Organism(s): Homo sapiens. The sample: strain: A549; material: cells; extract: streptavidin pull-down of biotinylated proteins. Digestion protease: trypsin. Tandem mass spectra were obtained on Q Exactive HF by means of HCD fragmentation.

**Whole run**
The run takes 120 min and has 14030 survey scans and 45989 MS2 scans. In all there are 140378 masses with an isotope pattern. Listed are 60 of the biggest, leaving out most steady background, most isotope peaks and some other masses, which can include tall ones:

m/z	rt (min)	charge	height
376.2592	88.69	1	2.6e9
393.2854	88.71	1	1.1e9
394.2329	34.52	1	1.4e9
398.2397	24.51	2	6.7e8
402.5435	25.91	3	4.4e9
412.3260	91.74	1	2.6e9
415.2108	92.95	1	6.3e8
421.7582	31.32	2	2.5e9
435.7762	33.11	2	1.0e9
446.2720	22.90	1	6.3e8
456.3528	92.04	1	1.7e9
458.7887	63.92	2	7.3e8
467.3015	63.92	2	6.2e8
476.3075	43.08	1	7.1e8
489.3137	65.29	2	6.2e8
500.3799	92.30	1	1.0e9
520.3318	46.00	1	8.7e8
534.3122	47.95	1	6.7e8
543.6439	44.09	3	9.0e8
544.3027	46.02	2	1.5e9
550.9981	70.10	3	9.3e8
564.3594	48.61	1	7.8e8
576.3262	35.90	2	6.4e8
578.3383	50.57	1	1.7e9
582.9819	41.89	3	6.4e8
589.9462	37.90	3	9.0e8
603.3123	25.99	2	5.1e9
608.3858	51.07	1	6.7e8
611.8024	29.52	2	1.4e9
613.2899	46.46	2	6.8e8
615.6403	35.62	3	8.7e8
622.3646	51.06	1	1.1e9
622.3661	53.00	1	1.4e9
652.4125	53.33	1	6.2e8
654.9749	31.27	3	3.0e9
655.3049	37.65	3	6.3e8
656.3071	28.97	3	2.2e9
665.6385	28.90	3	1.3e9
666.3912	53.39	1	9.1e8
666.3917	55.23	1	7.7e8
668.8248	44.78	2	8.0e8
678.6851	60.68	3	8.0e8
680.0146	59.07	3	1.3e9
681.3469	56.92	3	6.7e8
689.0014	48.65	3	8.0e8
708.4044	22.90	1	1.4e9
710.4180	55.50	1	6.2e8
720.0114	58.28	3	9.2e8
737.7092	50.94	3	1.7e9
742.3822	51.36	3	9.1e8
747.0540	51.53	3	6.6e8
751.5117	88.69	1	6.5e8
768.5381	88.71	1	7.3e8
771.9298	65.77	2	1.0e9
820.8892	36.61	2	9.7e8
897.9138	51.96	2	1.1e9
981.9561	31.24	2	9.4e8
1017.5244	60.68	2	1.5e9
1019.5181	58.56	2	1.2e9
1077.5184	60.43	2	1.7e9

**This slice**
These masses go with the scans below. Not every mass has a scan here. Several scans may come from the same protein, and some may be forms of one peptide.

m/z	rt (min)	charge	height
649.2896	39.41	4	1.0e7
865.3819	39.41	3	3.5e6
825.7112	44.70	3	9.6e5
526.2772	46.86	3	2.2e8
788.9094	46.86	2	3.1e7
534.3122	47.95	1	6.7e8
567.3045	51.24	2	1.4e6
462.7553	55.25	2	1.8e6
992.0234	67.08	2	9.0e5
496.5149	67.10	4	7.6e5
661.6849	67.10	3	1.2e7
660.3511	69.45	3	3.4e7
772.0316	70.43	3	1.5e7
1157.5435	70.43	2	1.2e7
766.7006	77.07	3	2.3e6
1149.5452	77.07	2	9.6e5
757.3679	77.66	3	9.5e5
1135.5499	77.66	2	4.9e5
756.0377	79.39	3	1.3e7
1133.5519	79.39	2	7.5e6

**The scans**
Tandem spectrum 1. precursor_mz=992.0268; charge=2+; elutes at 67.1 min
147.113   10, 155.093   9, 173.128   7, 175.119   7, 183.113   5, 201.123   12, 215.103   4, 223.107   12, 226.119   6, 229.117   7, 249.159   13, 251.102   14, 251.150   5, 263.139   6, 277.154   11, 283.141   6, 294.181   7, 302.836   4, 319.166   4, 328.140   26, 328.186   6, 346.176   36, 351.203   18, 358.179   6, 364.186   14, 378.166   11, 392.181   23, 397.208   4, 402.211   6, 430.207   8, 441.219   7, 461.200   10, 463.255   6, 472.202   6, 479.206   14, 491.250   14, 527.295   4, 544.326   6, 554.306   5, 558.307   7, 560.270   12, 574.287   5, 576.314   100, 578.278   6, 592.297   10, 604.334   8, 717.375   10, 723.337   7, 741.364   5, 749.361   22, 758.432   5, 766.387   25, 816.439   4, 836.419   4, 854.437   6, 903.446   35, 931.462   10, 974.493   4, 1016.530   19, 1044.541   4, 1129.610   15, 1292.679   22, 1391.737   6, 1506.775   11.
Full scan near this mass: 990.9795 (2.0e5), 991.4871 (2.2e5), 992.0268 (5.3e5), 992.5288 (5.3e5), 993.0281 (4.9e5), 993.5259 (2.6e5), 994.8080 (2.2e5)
Interpreted peaks: 147.11 = y_1, 294.18 = y_2, 351.20 = y_3, 576.31 = y_5, 766.39 = y_6, 903.45 = y_7, 1016.53 = y_8, 1129.61 = y_9, 1292.68 = y_10, 1391.74 = y_11, 1506.78 = y_12, 201.12 = b_2, 364.19 = b_3, 592.30 = b_5, 854.44 = b_7, 277.15 = y_2-NH3, 749.36 = y_6-NH3, 183.11 = b_2-H2O, 346.18 = b_3-H2O, 574.29 = b_5-H2O, 836.42 = b_7-H2O, 173.13 = a_2, 215.10 = internal DV, 223.11 = internal SY-CO, 226.12 = internal PQ, 229.12 = internal LD, 251.10 = internal SY, 251.15 = internal IH, 263.14 = internal VY, 283.14 = internal PQG, 328.14 = internal HW(kyn), 328.19 = internal LDV, 378.17 = internal DVY, 392.18 = internal YLD, 430.21 = internal PQGF, 491.25 = internal YLDV, 527.30 = internal YLIH, 554.31 = internal LIHW(kyn)
Best match: LSYLDVYLIHW(kyn)PQGFK
Confidence in the match: 0.90
Protein: Aldo-keto reductase family 1 member B10 (AKR1B10, O60218) (or a close relative)

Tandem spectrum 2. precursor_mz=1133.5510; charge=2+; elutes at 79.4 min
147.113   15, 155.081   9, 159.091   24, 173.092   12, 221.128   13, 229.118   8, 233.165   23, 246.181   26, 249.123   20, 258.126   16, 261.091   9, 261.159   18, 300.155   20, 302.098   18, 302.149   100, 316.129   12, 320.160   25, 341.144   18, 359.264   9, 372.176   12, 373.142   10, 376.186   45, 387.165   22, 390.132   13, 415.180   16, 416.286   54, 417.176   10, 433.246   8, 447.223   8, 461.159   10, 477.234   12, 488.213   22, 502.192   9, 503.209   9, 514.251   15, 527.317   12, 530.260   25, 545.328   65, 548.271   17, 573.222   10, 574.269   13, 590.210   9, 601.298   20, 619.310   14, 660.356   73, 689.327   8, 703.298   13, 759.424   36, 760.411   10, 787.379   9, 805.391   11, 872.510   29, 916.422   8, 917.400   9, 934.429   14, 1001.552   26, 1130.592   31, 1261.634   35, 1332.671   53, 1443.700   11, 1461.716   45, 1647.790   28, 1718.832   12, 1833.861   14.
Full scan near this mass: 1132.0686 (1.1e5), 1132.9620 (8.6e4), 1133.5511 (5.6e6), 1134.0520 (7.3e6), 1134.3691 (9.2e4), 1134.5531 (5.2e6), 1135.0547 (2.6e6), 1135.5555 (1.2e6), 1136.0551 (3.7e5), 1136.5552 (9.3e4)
Interpreted peaks: 147.11 = y_1, 246.18 = y_2, 359.26 = y_3, 416.29 = y_4, 545.33 = y_5, 660.36 = y_6, 759.42 = y_7, 872.51 = y_8, 1001.55 = y_9, 1130.59 = y_10, 1261.63 = y_11, 1332.67 = y_12, 1461.72 = y_13, 1647.79 = y_14, 1718.83 = y_15, 1833.86 = y_16, 173.09 = b_2, 320.16 = b_3, 433.25 = b_4, 548.27 = b_5, 619.31 = b_6, 805.39 = b_7, 934.43 = b_8, 527.32 = y_5-H2O, 1443.70 = y_13-H2O, 155.08 = b_2-H2O, 302.15 = b_3-H2O, 530.26 = b_5-H2O, 601.30 = b_6-H2O, 787.38 = b_7-H2O, 916.42 = b_8-H2O, 221.13 = internal TF-CO, 229.12 = internal LD, 233.17 = internal FL-CO, 249.12 = internal TF, 261.09 = internal ME, 261.16 = internal FL, 300.16 = internal LDA, 302.10 = internal DEG, 316.13 = internal WE, 372.18 = internal EEL, 376.19 = internal FLD, 387.17 = internal AWE, 390.13 = internal MEE, 415.18 = internal DEGL, 447.22 = internal FLDA, 477.23 = internal TFLD, 502.19 = internal DAWE, 159.09 = immonium W
Best match: ATFLDAWEAMEELVDEGLVK
Confidence in the match: 0.99
Protein: Aldo-keto reductase family 1 member B10 (AKR1B10, O60218)

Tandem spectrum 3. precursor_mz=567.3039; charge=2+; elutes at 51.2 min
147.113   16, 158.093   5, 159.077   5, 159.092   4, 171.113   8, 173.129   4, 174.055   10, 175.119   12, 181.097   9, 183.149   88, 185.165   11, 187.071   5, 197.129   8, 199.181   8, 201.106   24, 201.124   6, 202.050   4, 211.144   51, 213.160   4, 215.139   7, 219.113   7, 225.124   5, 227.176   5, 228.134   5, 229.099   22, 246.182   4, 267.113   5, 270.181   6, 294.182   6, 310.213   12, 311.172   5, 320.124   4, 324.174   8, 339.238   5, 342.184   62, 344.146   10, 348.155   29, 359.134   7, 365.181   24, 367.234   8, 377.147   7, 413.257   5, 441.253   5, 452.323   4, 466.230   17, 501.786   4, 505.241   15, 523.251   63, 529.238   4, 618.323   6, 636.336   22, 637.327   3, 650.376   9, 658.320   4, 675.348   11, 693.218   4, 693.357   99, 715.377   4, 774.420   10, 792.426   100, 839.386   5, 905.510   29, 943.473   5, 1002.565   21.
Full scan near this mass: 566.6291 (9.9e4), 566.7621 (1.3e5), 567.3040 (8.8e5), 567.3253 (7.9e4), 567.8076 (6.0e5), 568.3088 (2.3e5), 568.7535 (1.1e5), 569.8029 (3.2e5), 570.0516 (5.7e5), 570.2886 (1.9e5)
Interpreted peaks: 147.11 = y_1, 365.18 = y_2, 466.23 = y_3, 523.25 = y_4, 636.34 = y_5, 693.36 = y_6, 792.43 = y_7, 905.51 = y_8, 1002.57 = y_9, 501.79 = y_9²⁺, 229.10 = b_2, 342.18 = b_3, 441.25 = b_4, 348.16 = y_2-NH3, 505.24 = y_4-H2O, 618.32 = y_5-H2O, 675.35 = y_6-H2O, 774.42 = y_7-H2O, 324.17 = b_3-H2O, 650.38 = b_7-H2O, 201.11 = a_2, 413.26 = a_4, 159.08 = internal GT, 171.11 = internal GL, 183.15 = internal PI-CO, 185.17 = internal IV-CO, 211.14 = internal PI, 213.16 = internal IV, 228.13 = internal GLG, 270.18 = internal IVG, 310.21 = internal PIV, 320.12 = internal TW(diox), 359.13 = internal GTW(diox)-H2O, 367.23 = internal PIVG, 377.15 = internal GTW(diox), 159.09 = immonium W
Best match: MPIVGLGTW(diox)K
Confidence in the match: 0.90
Protein: Aldo-keto reductase family 1 member B10 (AKR1B10, O60218)

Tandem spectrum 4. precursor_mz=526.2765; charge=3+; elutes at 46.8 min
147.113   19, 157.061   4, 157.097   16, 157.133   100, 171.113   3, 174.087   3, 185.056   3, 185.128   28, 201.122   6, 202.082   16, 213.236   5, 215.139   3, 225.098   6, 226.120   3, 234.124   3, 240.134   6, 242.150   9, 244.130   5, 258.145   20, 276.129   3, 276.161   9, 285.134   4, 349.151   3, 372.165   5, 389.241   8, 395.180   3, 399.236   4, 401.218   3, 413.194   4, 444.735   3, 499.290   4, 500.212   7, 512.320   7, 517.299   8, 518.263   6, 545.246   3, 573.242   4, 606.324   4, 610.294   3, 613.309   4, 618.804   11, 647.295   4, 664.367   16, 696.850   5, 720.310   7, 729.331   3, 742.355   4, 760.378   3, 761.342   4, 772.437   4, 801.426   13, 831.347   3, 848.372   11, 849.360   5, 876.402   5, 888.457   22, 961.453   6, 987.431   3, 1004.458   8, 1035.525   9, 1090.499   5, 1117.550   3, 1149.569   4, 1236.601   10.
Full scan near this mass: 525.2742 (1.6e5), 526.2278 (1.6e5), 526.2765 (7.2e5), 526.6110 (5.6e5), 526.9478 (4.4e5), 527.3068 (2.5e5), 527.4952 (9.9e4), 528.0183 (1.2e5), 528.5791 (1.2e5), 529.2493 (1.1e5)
Interpreted peaks: 147.11 = y_1, 389.24 = y_3, 517.30 = y_4, 664.37 = y_5, 801.43 = y_6, 401.22 = y_6²⁺, 888.46 = y_7, 444.74 = y_7²⁺, 1035.53 = y_8, 518.26 = y_8²⁺, 1149.57 = y_9, 1236.60 = y_10, 618.80 = y_10²⁺, 696.85 = y_12²⁺, 185.13 = b_2, 242.15 = b_3, 258.15 = y_2-H2O, 499.29 = y_4-H2O, 610.29 = y_10-NH3²⁺, 157.13 = a_2, 157.10 = internal GV, 171.11 = internal LG, 174.09 = internal SN-CO, 202.08 = internal SN, 225.10 = internal SH, 226.12 = internal GVS-H2O, 244.13 = internal GVS, 285.13 = internal HF, 349.15 = internal SNF, 372.17 = internal FSH, 413.19 = internal HFQ
Best match: ALGVSNFSHFQIEK
Confidence in the match: 0.99
Protein: Aldo-keto reductase family 1 member B10 (AKR1B10, O60218)

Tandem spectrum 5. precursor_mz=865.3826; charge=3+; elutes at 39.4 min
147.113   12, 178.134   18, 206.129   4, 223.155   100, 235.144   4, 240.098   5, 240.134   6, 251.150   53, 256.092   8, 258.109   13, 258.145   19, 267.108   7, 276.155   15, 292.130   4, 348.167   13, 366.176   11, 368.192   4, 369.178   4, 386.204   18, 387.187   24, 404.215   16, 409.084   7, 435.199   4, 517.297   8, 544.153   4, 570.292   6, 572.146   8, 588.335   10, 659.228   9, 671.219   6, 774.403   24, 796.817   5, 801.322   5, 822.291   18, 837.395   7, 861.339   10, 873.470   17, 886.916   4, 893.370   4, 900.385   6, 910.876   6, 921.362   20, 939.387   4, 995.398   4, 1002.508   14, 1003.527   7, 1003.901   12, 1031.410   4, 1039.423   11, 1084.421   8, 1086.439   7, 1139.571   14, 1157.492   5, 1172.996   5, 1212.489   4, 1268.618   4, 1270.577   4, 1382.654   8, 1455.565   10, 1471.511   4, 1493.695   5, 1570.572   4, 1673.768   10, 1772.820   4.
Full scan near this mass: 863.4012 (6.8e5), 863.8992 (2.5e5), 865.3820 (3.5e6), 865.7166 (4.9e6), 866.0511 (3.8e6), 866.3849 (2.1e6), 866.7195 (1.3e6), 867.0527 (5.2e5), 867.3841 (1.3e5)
Interpreted peaks: 147.11 = y_1, 276.16 = y_2, 404.22 = y_3, 517.30 = y_4, 588.34 = y_5, 774.40 = y_7, 873.47 = y_8, 1002.51 = y_9, 1139.57 = y_10, 570.29 = y_10²⁺, 1268.62 = y_11, 1382.65 = y_12, 1673.77 = y_14, 837.40 = y_14²⁺, 1772.82 = y_15, 886.92 = y_15²⁺, 251.15 = b_2, 366.18 = b_3, 659.23 = b_5, 822.29 = b_6, 921.36 = b_7, 1084.42 = b_8, 1212.49 = b_9, 1455.57 = b_11, 796.82 = b_12²⁺, 861.34 = b_13²⁺, 910.88 = b_14²⁺, 939.39 = b_15²⁺, 1003.90 = b_16²⁺, 1039.42 = b_17²⁺, 258.15 = y_2-H2O, 386.20 = y_3-H2O, 387.19 = y_3-NH3, 1493.70 = y_13-NH3, 348.17 = b_3-H2O, 995.40 = b_16-NH3²⁺, 223.16 = a_2, 893.37 = a_7, 240.10 = internal QE-H2O, 258.11 = internal QE, 267.11 = internal EH, 292.13 = internal YQ, 409.08 = internal DC(cys)A, 572.15 = internal DC(cys)AY
Best match: HIDC(cys)AYVYQNEHEVGEAIQEK
Confidence in the match: 0.90
Protein: Aldo-keto reductase family 1 member B10 (AKR1B10, O60218)

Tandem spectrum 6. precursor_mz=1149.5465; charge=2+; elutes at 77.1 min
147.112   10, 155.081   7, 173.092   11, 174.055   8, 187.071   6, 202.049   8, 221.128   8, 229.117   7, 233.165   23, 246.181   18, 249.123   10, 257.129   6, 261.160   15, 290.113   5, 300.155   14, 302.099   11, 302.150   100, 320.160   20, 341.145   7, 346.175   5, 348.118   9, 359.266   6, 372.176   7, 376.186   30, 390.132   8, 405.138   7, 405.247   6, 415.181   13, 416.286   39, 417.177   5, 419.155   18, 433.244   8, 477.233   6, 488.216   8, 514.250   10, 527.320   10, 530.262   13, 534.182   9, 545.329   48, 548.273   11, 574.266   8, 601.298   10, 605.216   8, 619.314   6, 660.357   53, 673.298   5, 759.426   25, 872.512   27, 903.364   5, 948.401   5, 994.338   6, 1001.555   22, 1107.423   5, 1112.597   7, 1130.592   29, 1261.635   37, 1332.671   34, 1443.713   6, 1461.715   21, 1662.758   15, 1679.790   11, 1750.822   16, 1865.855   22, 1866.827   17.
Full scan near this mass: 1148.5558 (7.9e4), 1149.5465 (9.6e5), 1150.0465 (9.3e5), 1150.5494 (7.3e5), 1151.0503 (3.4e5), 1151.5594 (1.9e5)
Against scan 2, the neutral mass is about 31.99 Da heavier. The peaks in common include scan 2's y_6, y_7, y_8, y_9, y_10, y_11, y_12 and y_13. Moved by the same mass: scan 2's y_14 to 1679.79, y_15 to 1750.82, y_16 to 1865.86.
Interpreted peaks: 147.11 = y_1, 246.18 = y_2, 359.27 = y_3, 416.29 = y_4, 545.33 = y_5, 660.36 = y_6, 759.43 = y_7, 872.51 = y_8, 1001.56 = y_9, 1130.59 = y_10, 1261.64 = y_11, 1332.67 = y_12, 1461.72 = y_13, 1679.79 = y_14, 1750.82 = y_15, 1865.86 = y_16, 173.09 = b_2, 320.16 = b_3, 433.24 = b_4, 548.27 = b_5, 619.31 = b_6, 527.32 = y_5-H2O, 1112.60 = y_10-H2O, 1443.71 = y_13-H2O, 1662.76 = y_14-NH3, 155.08 = b_2-H2O, 302.15 = b_3-H2O, 530.26 = b_5-H2O, 601.30 = b_6-H2O, 948.40 = b_8-H2O, 405.25 = a_4, 187.07 = internal DA, 221.13 = internal TF-CO, 229.12 = internal LD, 233.17 = internal FL-CO, 249.12 = internal TF, 261.16 = internal FL, 290.11 = internal AW(diox), 300.16 = internal LDA, 302.10 = internal DEG, 348.12 = internal W(diox)E, 372.18 = internal EEL, 376.19 = internal FLD, 390.13 = internal MEE, 405.14 = internal DAW(diox), 415.18 = internal DEGL, 419.16 = internal AW(diox)E, 477.23 = internal TFLD, 534.18 = internal DAW(diox)E
Best match: ATFLDAW(diox)EAMEELVDEGLVK
Confidence in the match: 0.90
Protein: Aldo-keto reductase family 1 member B10 (AKR1B10, O60218)

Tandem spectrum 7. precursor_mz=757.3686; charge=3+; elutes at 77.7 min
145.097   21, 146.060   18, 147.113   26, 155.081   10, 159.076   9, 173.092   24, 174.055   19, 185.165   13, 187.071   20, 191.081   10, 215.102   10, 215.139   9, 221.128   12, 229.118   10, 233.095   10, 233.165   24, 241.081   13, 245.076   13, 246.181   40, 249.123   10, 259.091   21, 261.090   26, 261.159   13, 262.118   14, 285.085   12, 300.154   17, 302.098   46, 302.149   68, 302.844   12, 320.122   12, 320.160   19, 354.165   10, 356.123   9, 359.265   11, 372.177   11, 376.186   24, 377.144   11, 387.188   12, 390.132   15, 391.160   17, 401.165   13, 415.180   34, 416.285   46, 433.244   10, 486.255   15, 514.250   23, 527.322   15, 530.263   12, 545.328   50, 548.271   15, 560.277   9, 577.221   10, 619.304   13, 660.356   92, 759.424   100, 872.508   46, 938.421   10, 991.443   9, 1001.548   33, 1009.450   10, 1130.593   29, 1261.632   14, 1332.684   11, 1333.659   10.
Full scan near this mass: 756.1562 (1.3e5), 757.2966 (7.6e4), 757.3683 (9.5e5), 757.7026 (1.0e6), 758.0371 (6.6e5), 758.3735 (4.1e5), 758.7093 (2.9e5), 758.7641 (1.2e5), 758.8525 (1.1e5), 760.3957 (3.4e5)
Compared with scan 2, this peptide measures about 4.00 Da heavier. The peaks in common include that scan's y_4, y_5, y_6, y_7, y_8, y_9, y_10 and y_11. Shifted by that mass: scan 2's b_8 to 938.42.
Interpreted peaks: 147.11 = y_1, 246.18 = y_2, 359.27 = y_3, 416.29 = y_4, 545.33 = y_5, 660.36 = y_6, 759.42 = y_7, 872.51 = y_8, 1001.55 = y_9, 1130.59 = y_10, 1261.63 = y_11, 173.09 = b_2, 320.16 = b_3, 433.24 = b_4, 548.27 = b_5, 619.30 = b_6, 938.42 = b_8, 527.32 = y_5-H2O, 155.08 = b_2-H2O, 302.15 = b_3-H2O, 530.26 = b_5-H2O, 991.44 = b_9-H2O, 145.10 = a_2, 159.08 = internal DA-CO, 187.07 = internal DA, 215.10 = internal VD, 221.13 = internal TF-CO, 229.12 = internal LD, 233.10 = internal ME-CO, 233.17 = internal FL-CO, 241.08 = internal EE-H2O, 245.08 = internal DE, 249.12 = internal TF, 259.09 = internal EE, 261.09 = internal ME, 261.16 = internal FL, 262.12 = internal AW(kyn), 300.15 = internal LDA, 302.10 = internal DEG, 320.12 = internal W(kyn)E, 354.17 = internal EEL-H2O, 372.18 = internal EEL, 376.19 = internal FLD, 377.14 = internal DAW(kyn), 390.13 = internal MEE, 391.16 = internal AW(kyn)E, 401.17 = internal VDEG, 415.18 = internal DEGL
Best match: ATFLDAW(kyn)EAMEELVDEGLVK
Confidence in the match: 0.90
Protein: Aldo-keto reductase family 1 member B10 (AKR1B10, O60218)

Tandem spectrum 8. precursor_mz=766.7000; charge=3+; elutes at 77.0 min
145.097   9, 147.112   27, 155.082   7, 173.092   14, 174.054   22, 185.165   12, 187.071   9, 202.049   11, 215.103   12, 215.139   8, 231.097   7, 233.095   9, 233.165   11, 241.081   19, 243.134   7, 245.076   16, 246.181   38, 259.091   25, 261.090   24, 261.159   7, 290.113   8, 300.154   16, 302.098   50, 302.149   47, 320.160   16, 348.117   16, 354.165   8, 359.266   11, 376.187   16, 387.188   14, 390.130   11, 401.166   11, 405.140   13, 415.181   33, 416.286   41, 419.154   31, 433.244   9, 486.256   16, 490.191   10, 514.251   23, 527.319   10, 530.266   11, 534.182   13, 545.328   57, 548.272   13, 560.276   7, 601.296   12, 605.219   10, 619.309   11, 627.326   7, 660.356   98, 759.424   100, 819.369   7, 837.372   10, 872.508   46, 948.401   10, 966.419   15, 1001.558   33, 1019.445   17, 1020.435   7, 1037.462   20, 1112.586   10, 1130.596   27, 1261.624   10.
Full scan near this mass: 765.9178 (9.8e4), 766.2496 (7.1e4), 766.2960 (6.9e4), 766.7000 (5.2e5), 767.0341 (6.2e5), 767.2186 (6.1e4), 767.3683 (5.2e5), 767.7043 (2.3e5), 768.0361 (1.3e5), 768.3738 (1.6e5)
Same neutral mass as scan 6, at another charge and at about the same time. Shared peaks include that scan's y_4, y_5, y_6, y_7, y_8, y_9, y_10 and y_11.
Interpreted peaks: 147.11 = y_1, 246.18 = y_2, 359.27 = y_3, 416.29 = y_4, 545.33 = y_5, 660.36 = y_6, 759.42 = y_7, 872.51 = y_8, 1001.56 = y_9, 1130.60 = y_10, 1261.62 = y_11, 173.09 = b_2, 320.16 = b_3, 433.24 = b_4, 548.27 = b_5, 619.31 = b_6, 837.37 = b_7, 966.42 = b_8, 1037.46 = b_9, 527.32 = y_5-H2O, 1112.59 = y_10-H2O, 155.08 = b_2-H2O, 302.15 = b_3-H2O, 530.27 = b_5-H2O, 601.30 = b_6-H2O, 819.37 = b_7-H2O, 948.40 = b_8-H2O, 1019.45 = b_9-H2O, 145.10 = a_2, 187.07 = internal DA, 215.10 = internal VD, 215.14 = internal EL-CO, 231.10 = internal EE-CO, 233.10 = internal ME-CO, 233.17 = internal FL-CO, 241.08 = internal EE-H2O, 243.13 = internal EL, 245.08 = internal DE, 259.09 = internal EE, 261.09 = internal ME, 261.16 = internal FL, 290.11 = internal AW(diox), 300.15 = internal LDA, 302.10 = internal DEG, 348.12 = internal W(diox)E, 376.19 = internal FLD, 390.13 = internal MEE, 401.17 = internal VDEG, 405.14 = internal DAW(diox), 415.18 = internal DEGL, 419.15 = internal AW(diox)E, 490.19 = internal AW(diox)EA, 534.18 = internal DAW(diox)E
Best match: ATFLDAW(diox)EAMEELVDEGLVK
Confidence in the match: 0.90
Protein: Aldo-keto reductase family 1 member B10 (AKR1B10, O60218)

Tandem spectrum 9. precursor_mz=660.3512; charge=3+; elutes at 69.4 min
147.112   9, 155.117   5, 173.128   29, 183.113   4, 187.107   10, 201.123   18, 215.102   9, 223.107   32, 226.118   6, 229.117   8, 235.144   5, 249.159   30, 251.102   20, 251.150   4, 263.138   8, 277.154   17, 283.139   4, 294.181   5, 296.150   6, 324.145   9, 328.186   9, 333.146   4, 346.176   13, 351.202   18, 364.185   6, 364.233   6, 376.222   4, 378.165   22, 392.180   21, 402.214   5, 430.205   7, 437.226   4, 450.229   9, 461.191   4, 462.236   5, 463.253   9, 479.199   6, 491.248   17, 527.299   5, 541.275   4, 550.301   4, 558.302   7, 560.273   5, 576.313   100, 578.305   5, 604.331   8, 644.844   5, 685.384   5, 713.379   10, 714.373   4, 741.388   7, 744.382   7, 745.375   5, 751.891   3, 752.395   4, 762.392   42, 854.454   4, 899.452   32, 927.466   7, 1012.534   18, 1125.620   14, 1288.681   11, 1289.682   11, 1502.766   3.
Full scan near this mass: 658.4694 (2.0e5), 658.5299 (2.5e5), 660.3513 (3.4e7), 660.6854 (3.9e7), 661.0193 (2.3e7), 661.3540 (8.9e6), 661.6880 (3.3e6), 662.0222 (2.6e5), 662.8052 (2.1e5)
Relative to scan 1, the neutral mass is about 4.01 Da lighter. The peaks in common include scan 1's b_2, b_3, y_1, y_2, y_3 and y_5. Moved by the same mass: that scan's y_6 to 762.39, y_7 to 899.45, y_8 to 1012.53, y_9 to 1125.62, y_10 to 1288.68.
Interpreted peaks: 147.11 = y_1, 294.18 = y_2, 351.20 = y_3, 576.31 = y_5, 762.39 = y_6, 899.45 = y_7, 450.23 = y_7²⁺, 1012.53 = y_8, 1125.62 = y_9, 1288.68 = y_10, 644.84 = y_10²⁺, 1502.77 = y_12, 751.89 = y_12²⁺, 201.12 = b_2, 364.19 = b_3, 277.15 = y_2-NH3, 462.24 = y_4-NH3, 183.11 = b_2-H2O, 346.18 = b_3-H2O, 173.13 = a_2, 187.11 = internal DV-CO, 215.10 = internal DV, 223.11 = internal SY-CO, 226.12 = internal PQ, 229.12 = internal LD, 235.14 = internal VY-CO, 251.10 = internal SY, 251.15 = internal IH, 263.14 = internal VY, 283.14 = internal PQG, 296.15 = internal HW-CO, 324.15 = internal HW, 328.19 = internal LDV, 364.23 = internal LIH, 376.22 = internal VYL, 378.17 = internal DVY, 392.18 = internal YLD, 430.21 = internal PQGF, 437.23 = internal IHW, 491.25 = internal YLDV, 527.30 = internal YLIH, 752.40 = y_12²⁺ 13C, 1289.68 = y_10 13C
Best match: LSYLDVYLIHWPQGFK
Confidence in the match: 0.99
Protein: Aldo-keto reductase family 1 member B10 (AKR1B10, O60218) (or a close relative)

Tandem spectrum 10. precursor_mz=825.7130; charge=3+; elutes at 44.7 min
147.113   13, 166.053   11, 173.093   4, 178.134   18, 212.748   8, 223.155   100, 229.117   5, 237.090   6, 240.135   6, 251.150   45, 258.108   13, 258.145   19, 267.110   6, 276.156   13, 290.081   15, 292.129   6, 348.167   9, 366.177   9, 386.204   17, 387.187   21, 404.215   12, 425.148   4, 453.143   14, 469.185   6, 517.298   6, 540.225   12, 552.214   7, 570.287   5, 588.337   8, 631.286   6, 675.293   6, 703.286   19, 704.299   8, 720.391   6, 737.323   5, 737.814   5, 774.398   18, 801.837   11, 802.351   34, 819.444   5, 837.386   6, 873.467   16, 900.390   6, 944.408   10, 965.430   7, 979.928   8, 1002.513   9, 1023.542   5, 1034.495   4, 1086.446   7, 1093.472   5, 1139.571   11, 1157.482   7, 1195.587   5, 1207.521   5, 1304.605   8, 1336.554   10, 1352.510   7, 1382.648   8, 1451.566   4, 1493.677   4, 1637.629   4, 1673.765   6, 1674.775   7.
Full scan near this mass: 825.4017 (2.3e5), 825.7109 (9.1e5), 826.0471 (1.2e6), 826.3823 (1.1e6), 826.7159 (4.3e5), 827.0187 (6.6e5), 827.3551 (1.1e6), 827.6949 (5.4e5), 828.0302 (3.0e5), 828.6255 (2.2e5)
Against scan 5, this peptide measures about 119.01 Da lighter. Shared peaks include that scan's y_7, y_8, y_9, y_10, y_10²⁺, y_12, y_14 and y_14²⁺. Moved by the same mass: that scan's b_5 to 540.23, b_6 to 703.29, b_7 to 802.35, b_8 to 965.43, b_9 to 1093.47.
Interpreted peaks: 147.11 = y_1, 276.16 = y_2, 404.22 = y_3, 517.30 = y_4, 588.34 = y_5, 774.40 = y_7, 873.47 = y_8, 1002.51 = y_9, 1139.57 = y_10, 570.29 = y_10²⁺, 1382.65 = y_12, 1673.77 = y_14, 837.39 = y_14²⁺, 251.15 = b_2, 366.18 = b_3, 469.19 = b_4, 540.23 = b_5, 703.29 = b_6, 802.35 = b_7, 965.43 = b_8, 1093.47 = b_9, 1207.52 = b_10, 1336.55 = b_11, 737.32 = b_12²⁺, 801.84 = b_13²⁺, 944.41 = b_16²⁺, 979.93 = b_17²⁺, 258.15 = y_2-H2O, 386.20 = y_3-H2O, 387.19 = y_3-NH3, 1493.68 = y_13-NH3, 348.17 = b_3-H2O, 223.16 = a_2, 675.29 = a_6, 229.12 = internal ID, 258.11 = internal QE, 267.11 = internal EH, 290.08 = internal DCA, 292.13 = internal YQ, 453.14 = internal DCAY, 1674.78 = y_14 13C
Best match: HIDCAYVYQNEHEVGEAIQEK
Confidence in the match: 0.99
Protein: Aldo-keto reductase family 1 member B10 (AKR1B10, O60218)

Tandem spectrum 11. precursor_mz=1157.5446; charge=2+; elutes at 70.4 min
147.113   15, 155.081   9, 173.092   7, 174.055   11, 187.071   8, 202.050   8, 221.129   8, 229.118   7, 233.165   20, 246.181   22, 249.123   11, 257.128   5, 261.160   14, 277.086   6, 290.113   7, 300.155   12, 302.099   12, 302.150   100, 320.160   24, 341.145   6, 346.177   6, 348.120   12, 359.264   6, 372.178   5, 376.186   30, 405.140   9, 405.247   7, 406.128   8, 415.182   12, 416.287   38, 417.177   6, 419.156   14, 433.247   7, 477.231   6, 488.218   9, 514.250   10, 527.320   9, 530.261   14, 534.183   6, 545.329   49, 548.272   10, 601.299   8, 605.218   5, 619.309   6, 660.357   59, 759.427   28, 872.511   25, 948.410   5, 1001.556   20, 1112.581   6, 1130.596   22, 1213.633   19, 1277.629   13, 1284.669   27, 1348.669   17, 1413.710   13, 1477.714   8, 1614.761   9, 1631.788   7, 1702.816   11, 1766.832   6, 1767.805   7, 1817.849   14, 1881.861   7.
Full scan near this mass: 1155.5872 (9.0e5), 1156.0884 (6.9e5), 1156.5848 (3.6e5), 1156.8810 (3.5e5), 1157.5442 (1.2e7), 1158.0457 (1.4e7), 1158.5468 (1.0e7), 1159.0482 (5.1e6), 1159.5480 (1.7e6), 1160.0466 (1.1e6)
Against scan 6, the neutral mass is about 16.00 Da heavier. Recurring here: scan 6's y_3, y_4, y_5, y_6, y_7, y_8, y_9 and y_10. Moved by the same mass: scan 6's y_11 to 1277.63, y_12 to 1348.67, y_13 to 1477.71, y_15 to 1766.83, y_16 to 1881.86.
Interpreted peaks: 147.11 = y_1, 246.18 = y_2, 359.26 = y_3, 416.29 = y_4, 545.33 = y_5, 660.36 = y_6, 759.43 = y_7, 872.51 = y_8, 1001.56 = y_9, 1130.60 = y_10, 1277.63 = y_11, 1348.67 = y_12, 1477.71 = y_13, 1766.83 = y_15, 1881.86 = y_16, 173.09 = b_2, 320.16 = b_3, 433.25 = b_4, 548.27 = b_5, 619.31 = b_6, 527.32 = y_5-H2O, 1112.58 = y_10-H2O, 1213.63 = y_11-CH4SO, 1284.67 = y_12-CH4SO, 1413.71 = y_13-CH4SO, 1631.79 = y_14-CH4SO, 1702.82 = y_15-CH4SO, 1817.85 = y_16-CH4SO, 155.08 = b_2-H2O, 302.15 = b_3-H2O, 530.26 = b_5-H2O, 601.30 = b_6-H2O, 948.41 = b_8-H2O, 405.25 = a_4, 187.07 = internal DA, 221.13 = internal TF-CO, 229.12 = internal LD, 233.17 = internal FL-CO, 249.12 = internal TF, 261.16 = internal FL, 277.09 = internal M(ox)E, 290.11 = internal AW(diox), 300.16 = internal LDA, 302.10 = internal DEG, 348.12 = internal W(diox)E, 372.18 = internal EEL, 376.19 = internal FLD, 405.14 = internal DAW(diox), 406.13 = internal M(ox)EE, 415.18 = internal DEGL, 419.16 = internal AW(diox)E, 534.18 = internal DAW(diox)E
Best match: ATFLDAW(diox)EAM(ox)EELVDEGLVK
Confidence in the match: 0.90
Protein: Aldo-keto reductase family 1 member B10 (AKR1B10, O60218)

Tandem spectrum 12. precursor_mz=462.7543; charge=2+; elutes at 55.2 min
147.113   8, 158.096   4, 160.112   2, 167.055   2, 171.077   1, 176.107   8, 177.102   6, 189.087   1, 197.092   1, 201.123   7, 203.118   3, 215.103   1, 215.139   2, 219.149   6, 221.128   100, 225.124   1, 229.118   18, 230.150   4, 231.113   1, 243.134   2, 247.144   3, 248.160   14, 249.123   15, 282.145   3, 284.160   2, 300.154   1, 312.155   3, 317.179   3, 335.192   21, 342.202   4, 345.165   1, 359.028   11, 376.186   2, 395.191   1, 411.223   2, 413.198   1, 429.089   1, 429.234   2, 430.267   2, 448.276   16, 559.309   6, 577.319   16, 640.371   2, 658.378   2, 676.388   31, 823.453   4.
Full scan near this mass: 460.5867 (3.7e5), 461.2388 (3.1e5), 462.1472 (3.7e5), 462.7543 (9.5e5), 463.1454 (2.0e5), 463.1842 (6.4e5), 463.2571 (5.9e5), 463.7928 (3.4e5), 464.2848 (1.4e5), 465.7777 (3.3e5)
Interpreted peaks: 147.11 = y_1, 248.16 = y_2, 335.19 = y_3, 448.28 = y_4, 577.32 = y_5, 676.39 = y_6, 823.45 = y_7, 249.12 = b_2, 230.15 = y_2-H2O, 317.18 = y_3-H2O, 430.27 = y_4-H2O, 559.31 = y_5-H2O, 658.38 = y_6-H2O, 231.11 = b_2-H2O, 221.13 = a_2, 171.08 = internal ST-H2O, 189.09 = internal ST, 201.12 = internal LS, 215.14 = internal EL-CO, 219.15 = internal FV-CO, 225.12 = internal EL-H2O, 229.12 = internal VE, 243.13 = internal EL, 247.14 = internal FV, 342.20 = internal VEL, 376.19 = internal FVE, 429.23 = internal VELS
Best match: TFVELSTK
Confidence in the match: 0.99
Protein: Aldo-keto reductase family 1 member B10 (AKR1B10, O60218) (or a close relative)

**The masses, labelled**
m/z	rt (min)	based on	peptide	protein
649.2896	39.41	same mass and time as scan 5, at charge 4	HIDC(cys)AYVYQNEHEVGEAIQEK	AKR1B10
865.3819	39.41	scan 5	HIDC(cys)AYVYQNEHEVGEAIQEK	AKR1B10
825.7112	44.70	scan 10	HIDCAYVYQNEHEVGEAIQEK	AKR1B10
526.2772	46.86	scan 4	ALGVSNFSHFQIEK	AKR1B10
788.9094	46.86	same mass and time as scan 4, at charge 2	ALGVSNFSHFQIEK	AKR1B10
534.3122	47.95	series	probably an ethoxylated polymer, one of a series 44.026 Da apart in neutral mass	-
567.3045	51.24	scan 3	MPIVGLGTW(diox)K	AKR1B10
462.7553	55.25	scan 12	TFVELSTK	AKR1B10 (or a close relative)
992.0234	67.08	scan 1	LSYLDVYLIHW(kyn)PQGFK	AKR1B10 (or a close relative)
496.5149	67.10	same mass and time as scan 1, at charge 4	LSYLDVYLIHW(kyn)PQGFK	AKR1B10 (or a close relative)
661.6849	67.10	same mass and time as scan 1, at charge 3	LSYLDVYLIHW(kyn)PQGFK	AKR1B10 (or a close relative)
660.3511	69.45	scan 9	LSYLDVYLIHWPQGFK	AKR1B10 (or a close relative)
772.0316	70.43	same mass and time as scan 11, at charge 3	ATFLDAW(diox)EAM(ox)EELVDEGLVK	AKR1B10
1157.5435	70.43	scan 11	ATFLDAW(diox)EAM(ox)EELVDEGLVK	AKR1B10
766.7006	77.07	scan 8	ATFLDAW(diox)EAMEELVDEGLVK	AKR1B10
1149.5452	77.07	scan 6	ATFLDAW(diox)EAMEELVDEGLVK	AKR1B10
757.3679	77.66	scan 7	ATFLDAW(kyn)EAMEELVDEGLVK	AKR1B10
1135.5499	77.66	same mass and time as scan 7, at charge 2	ATFLDAW(kyn)EAMEELVDEGLVK	AKR1B10
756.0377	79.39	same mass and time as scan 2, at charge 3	ATFLDAWEAMEELVDEGLVK	AKR1B10
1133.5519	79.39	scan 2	ATFLDAWEAMEELVDEGLVK	AKR1B10

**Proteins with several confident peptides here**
- Scans 1, 2, 3, 4, 5, 6, 7, 8, 9, 10, 11 and 12: 6 peptides of Aldo-keto reductase family 1 member B10 (AKR1B10, O60218). These scans cover residues 3-10, 13-22, 42-62, 102-117 and 136-169 of its 316 residues. 2 of the peptides could also come from a close relative.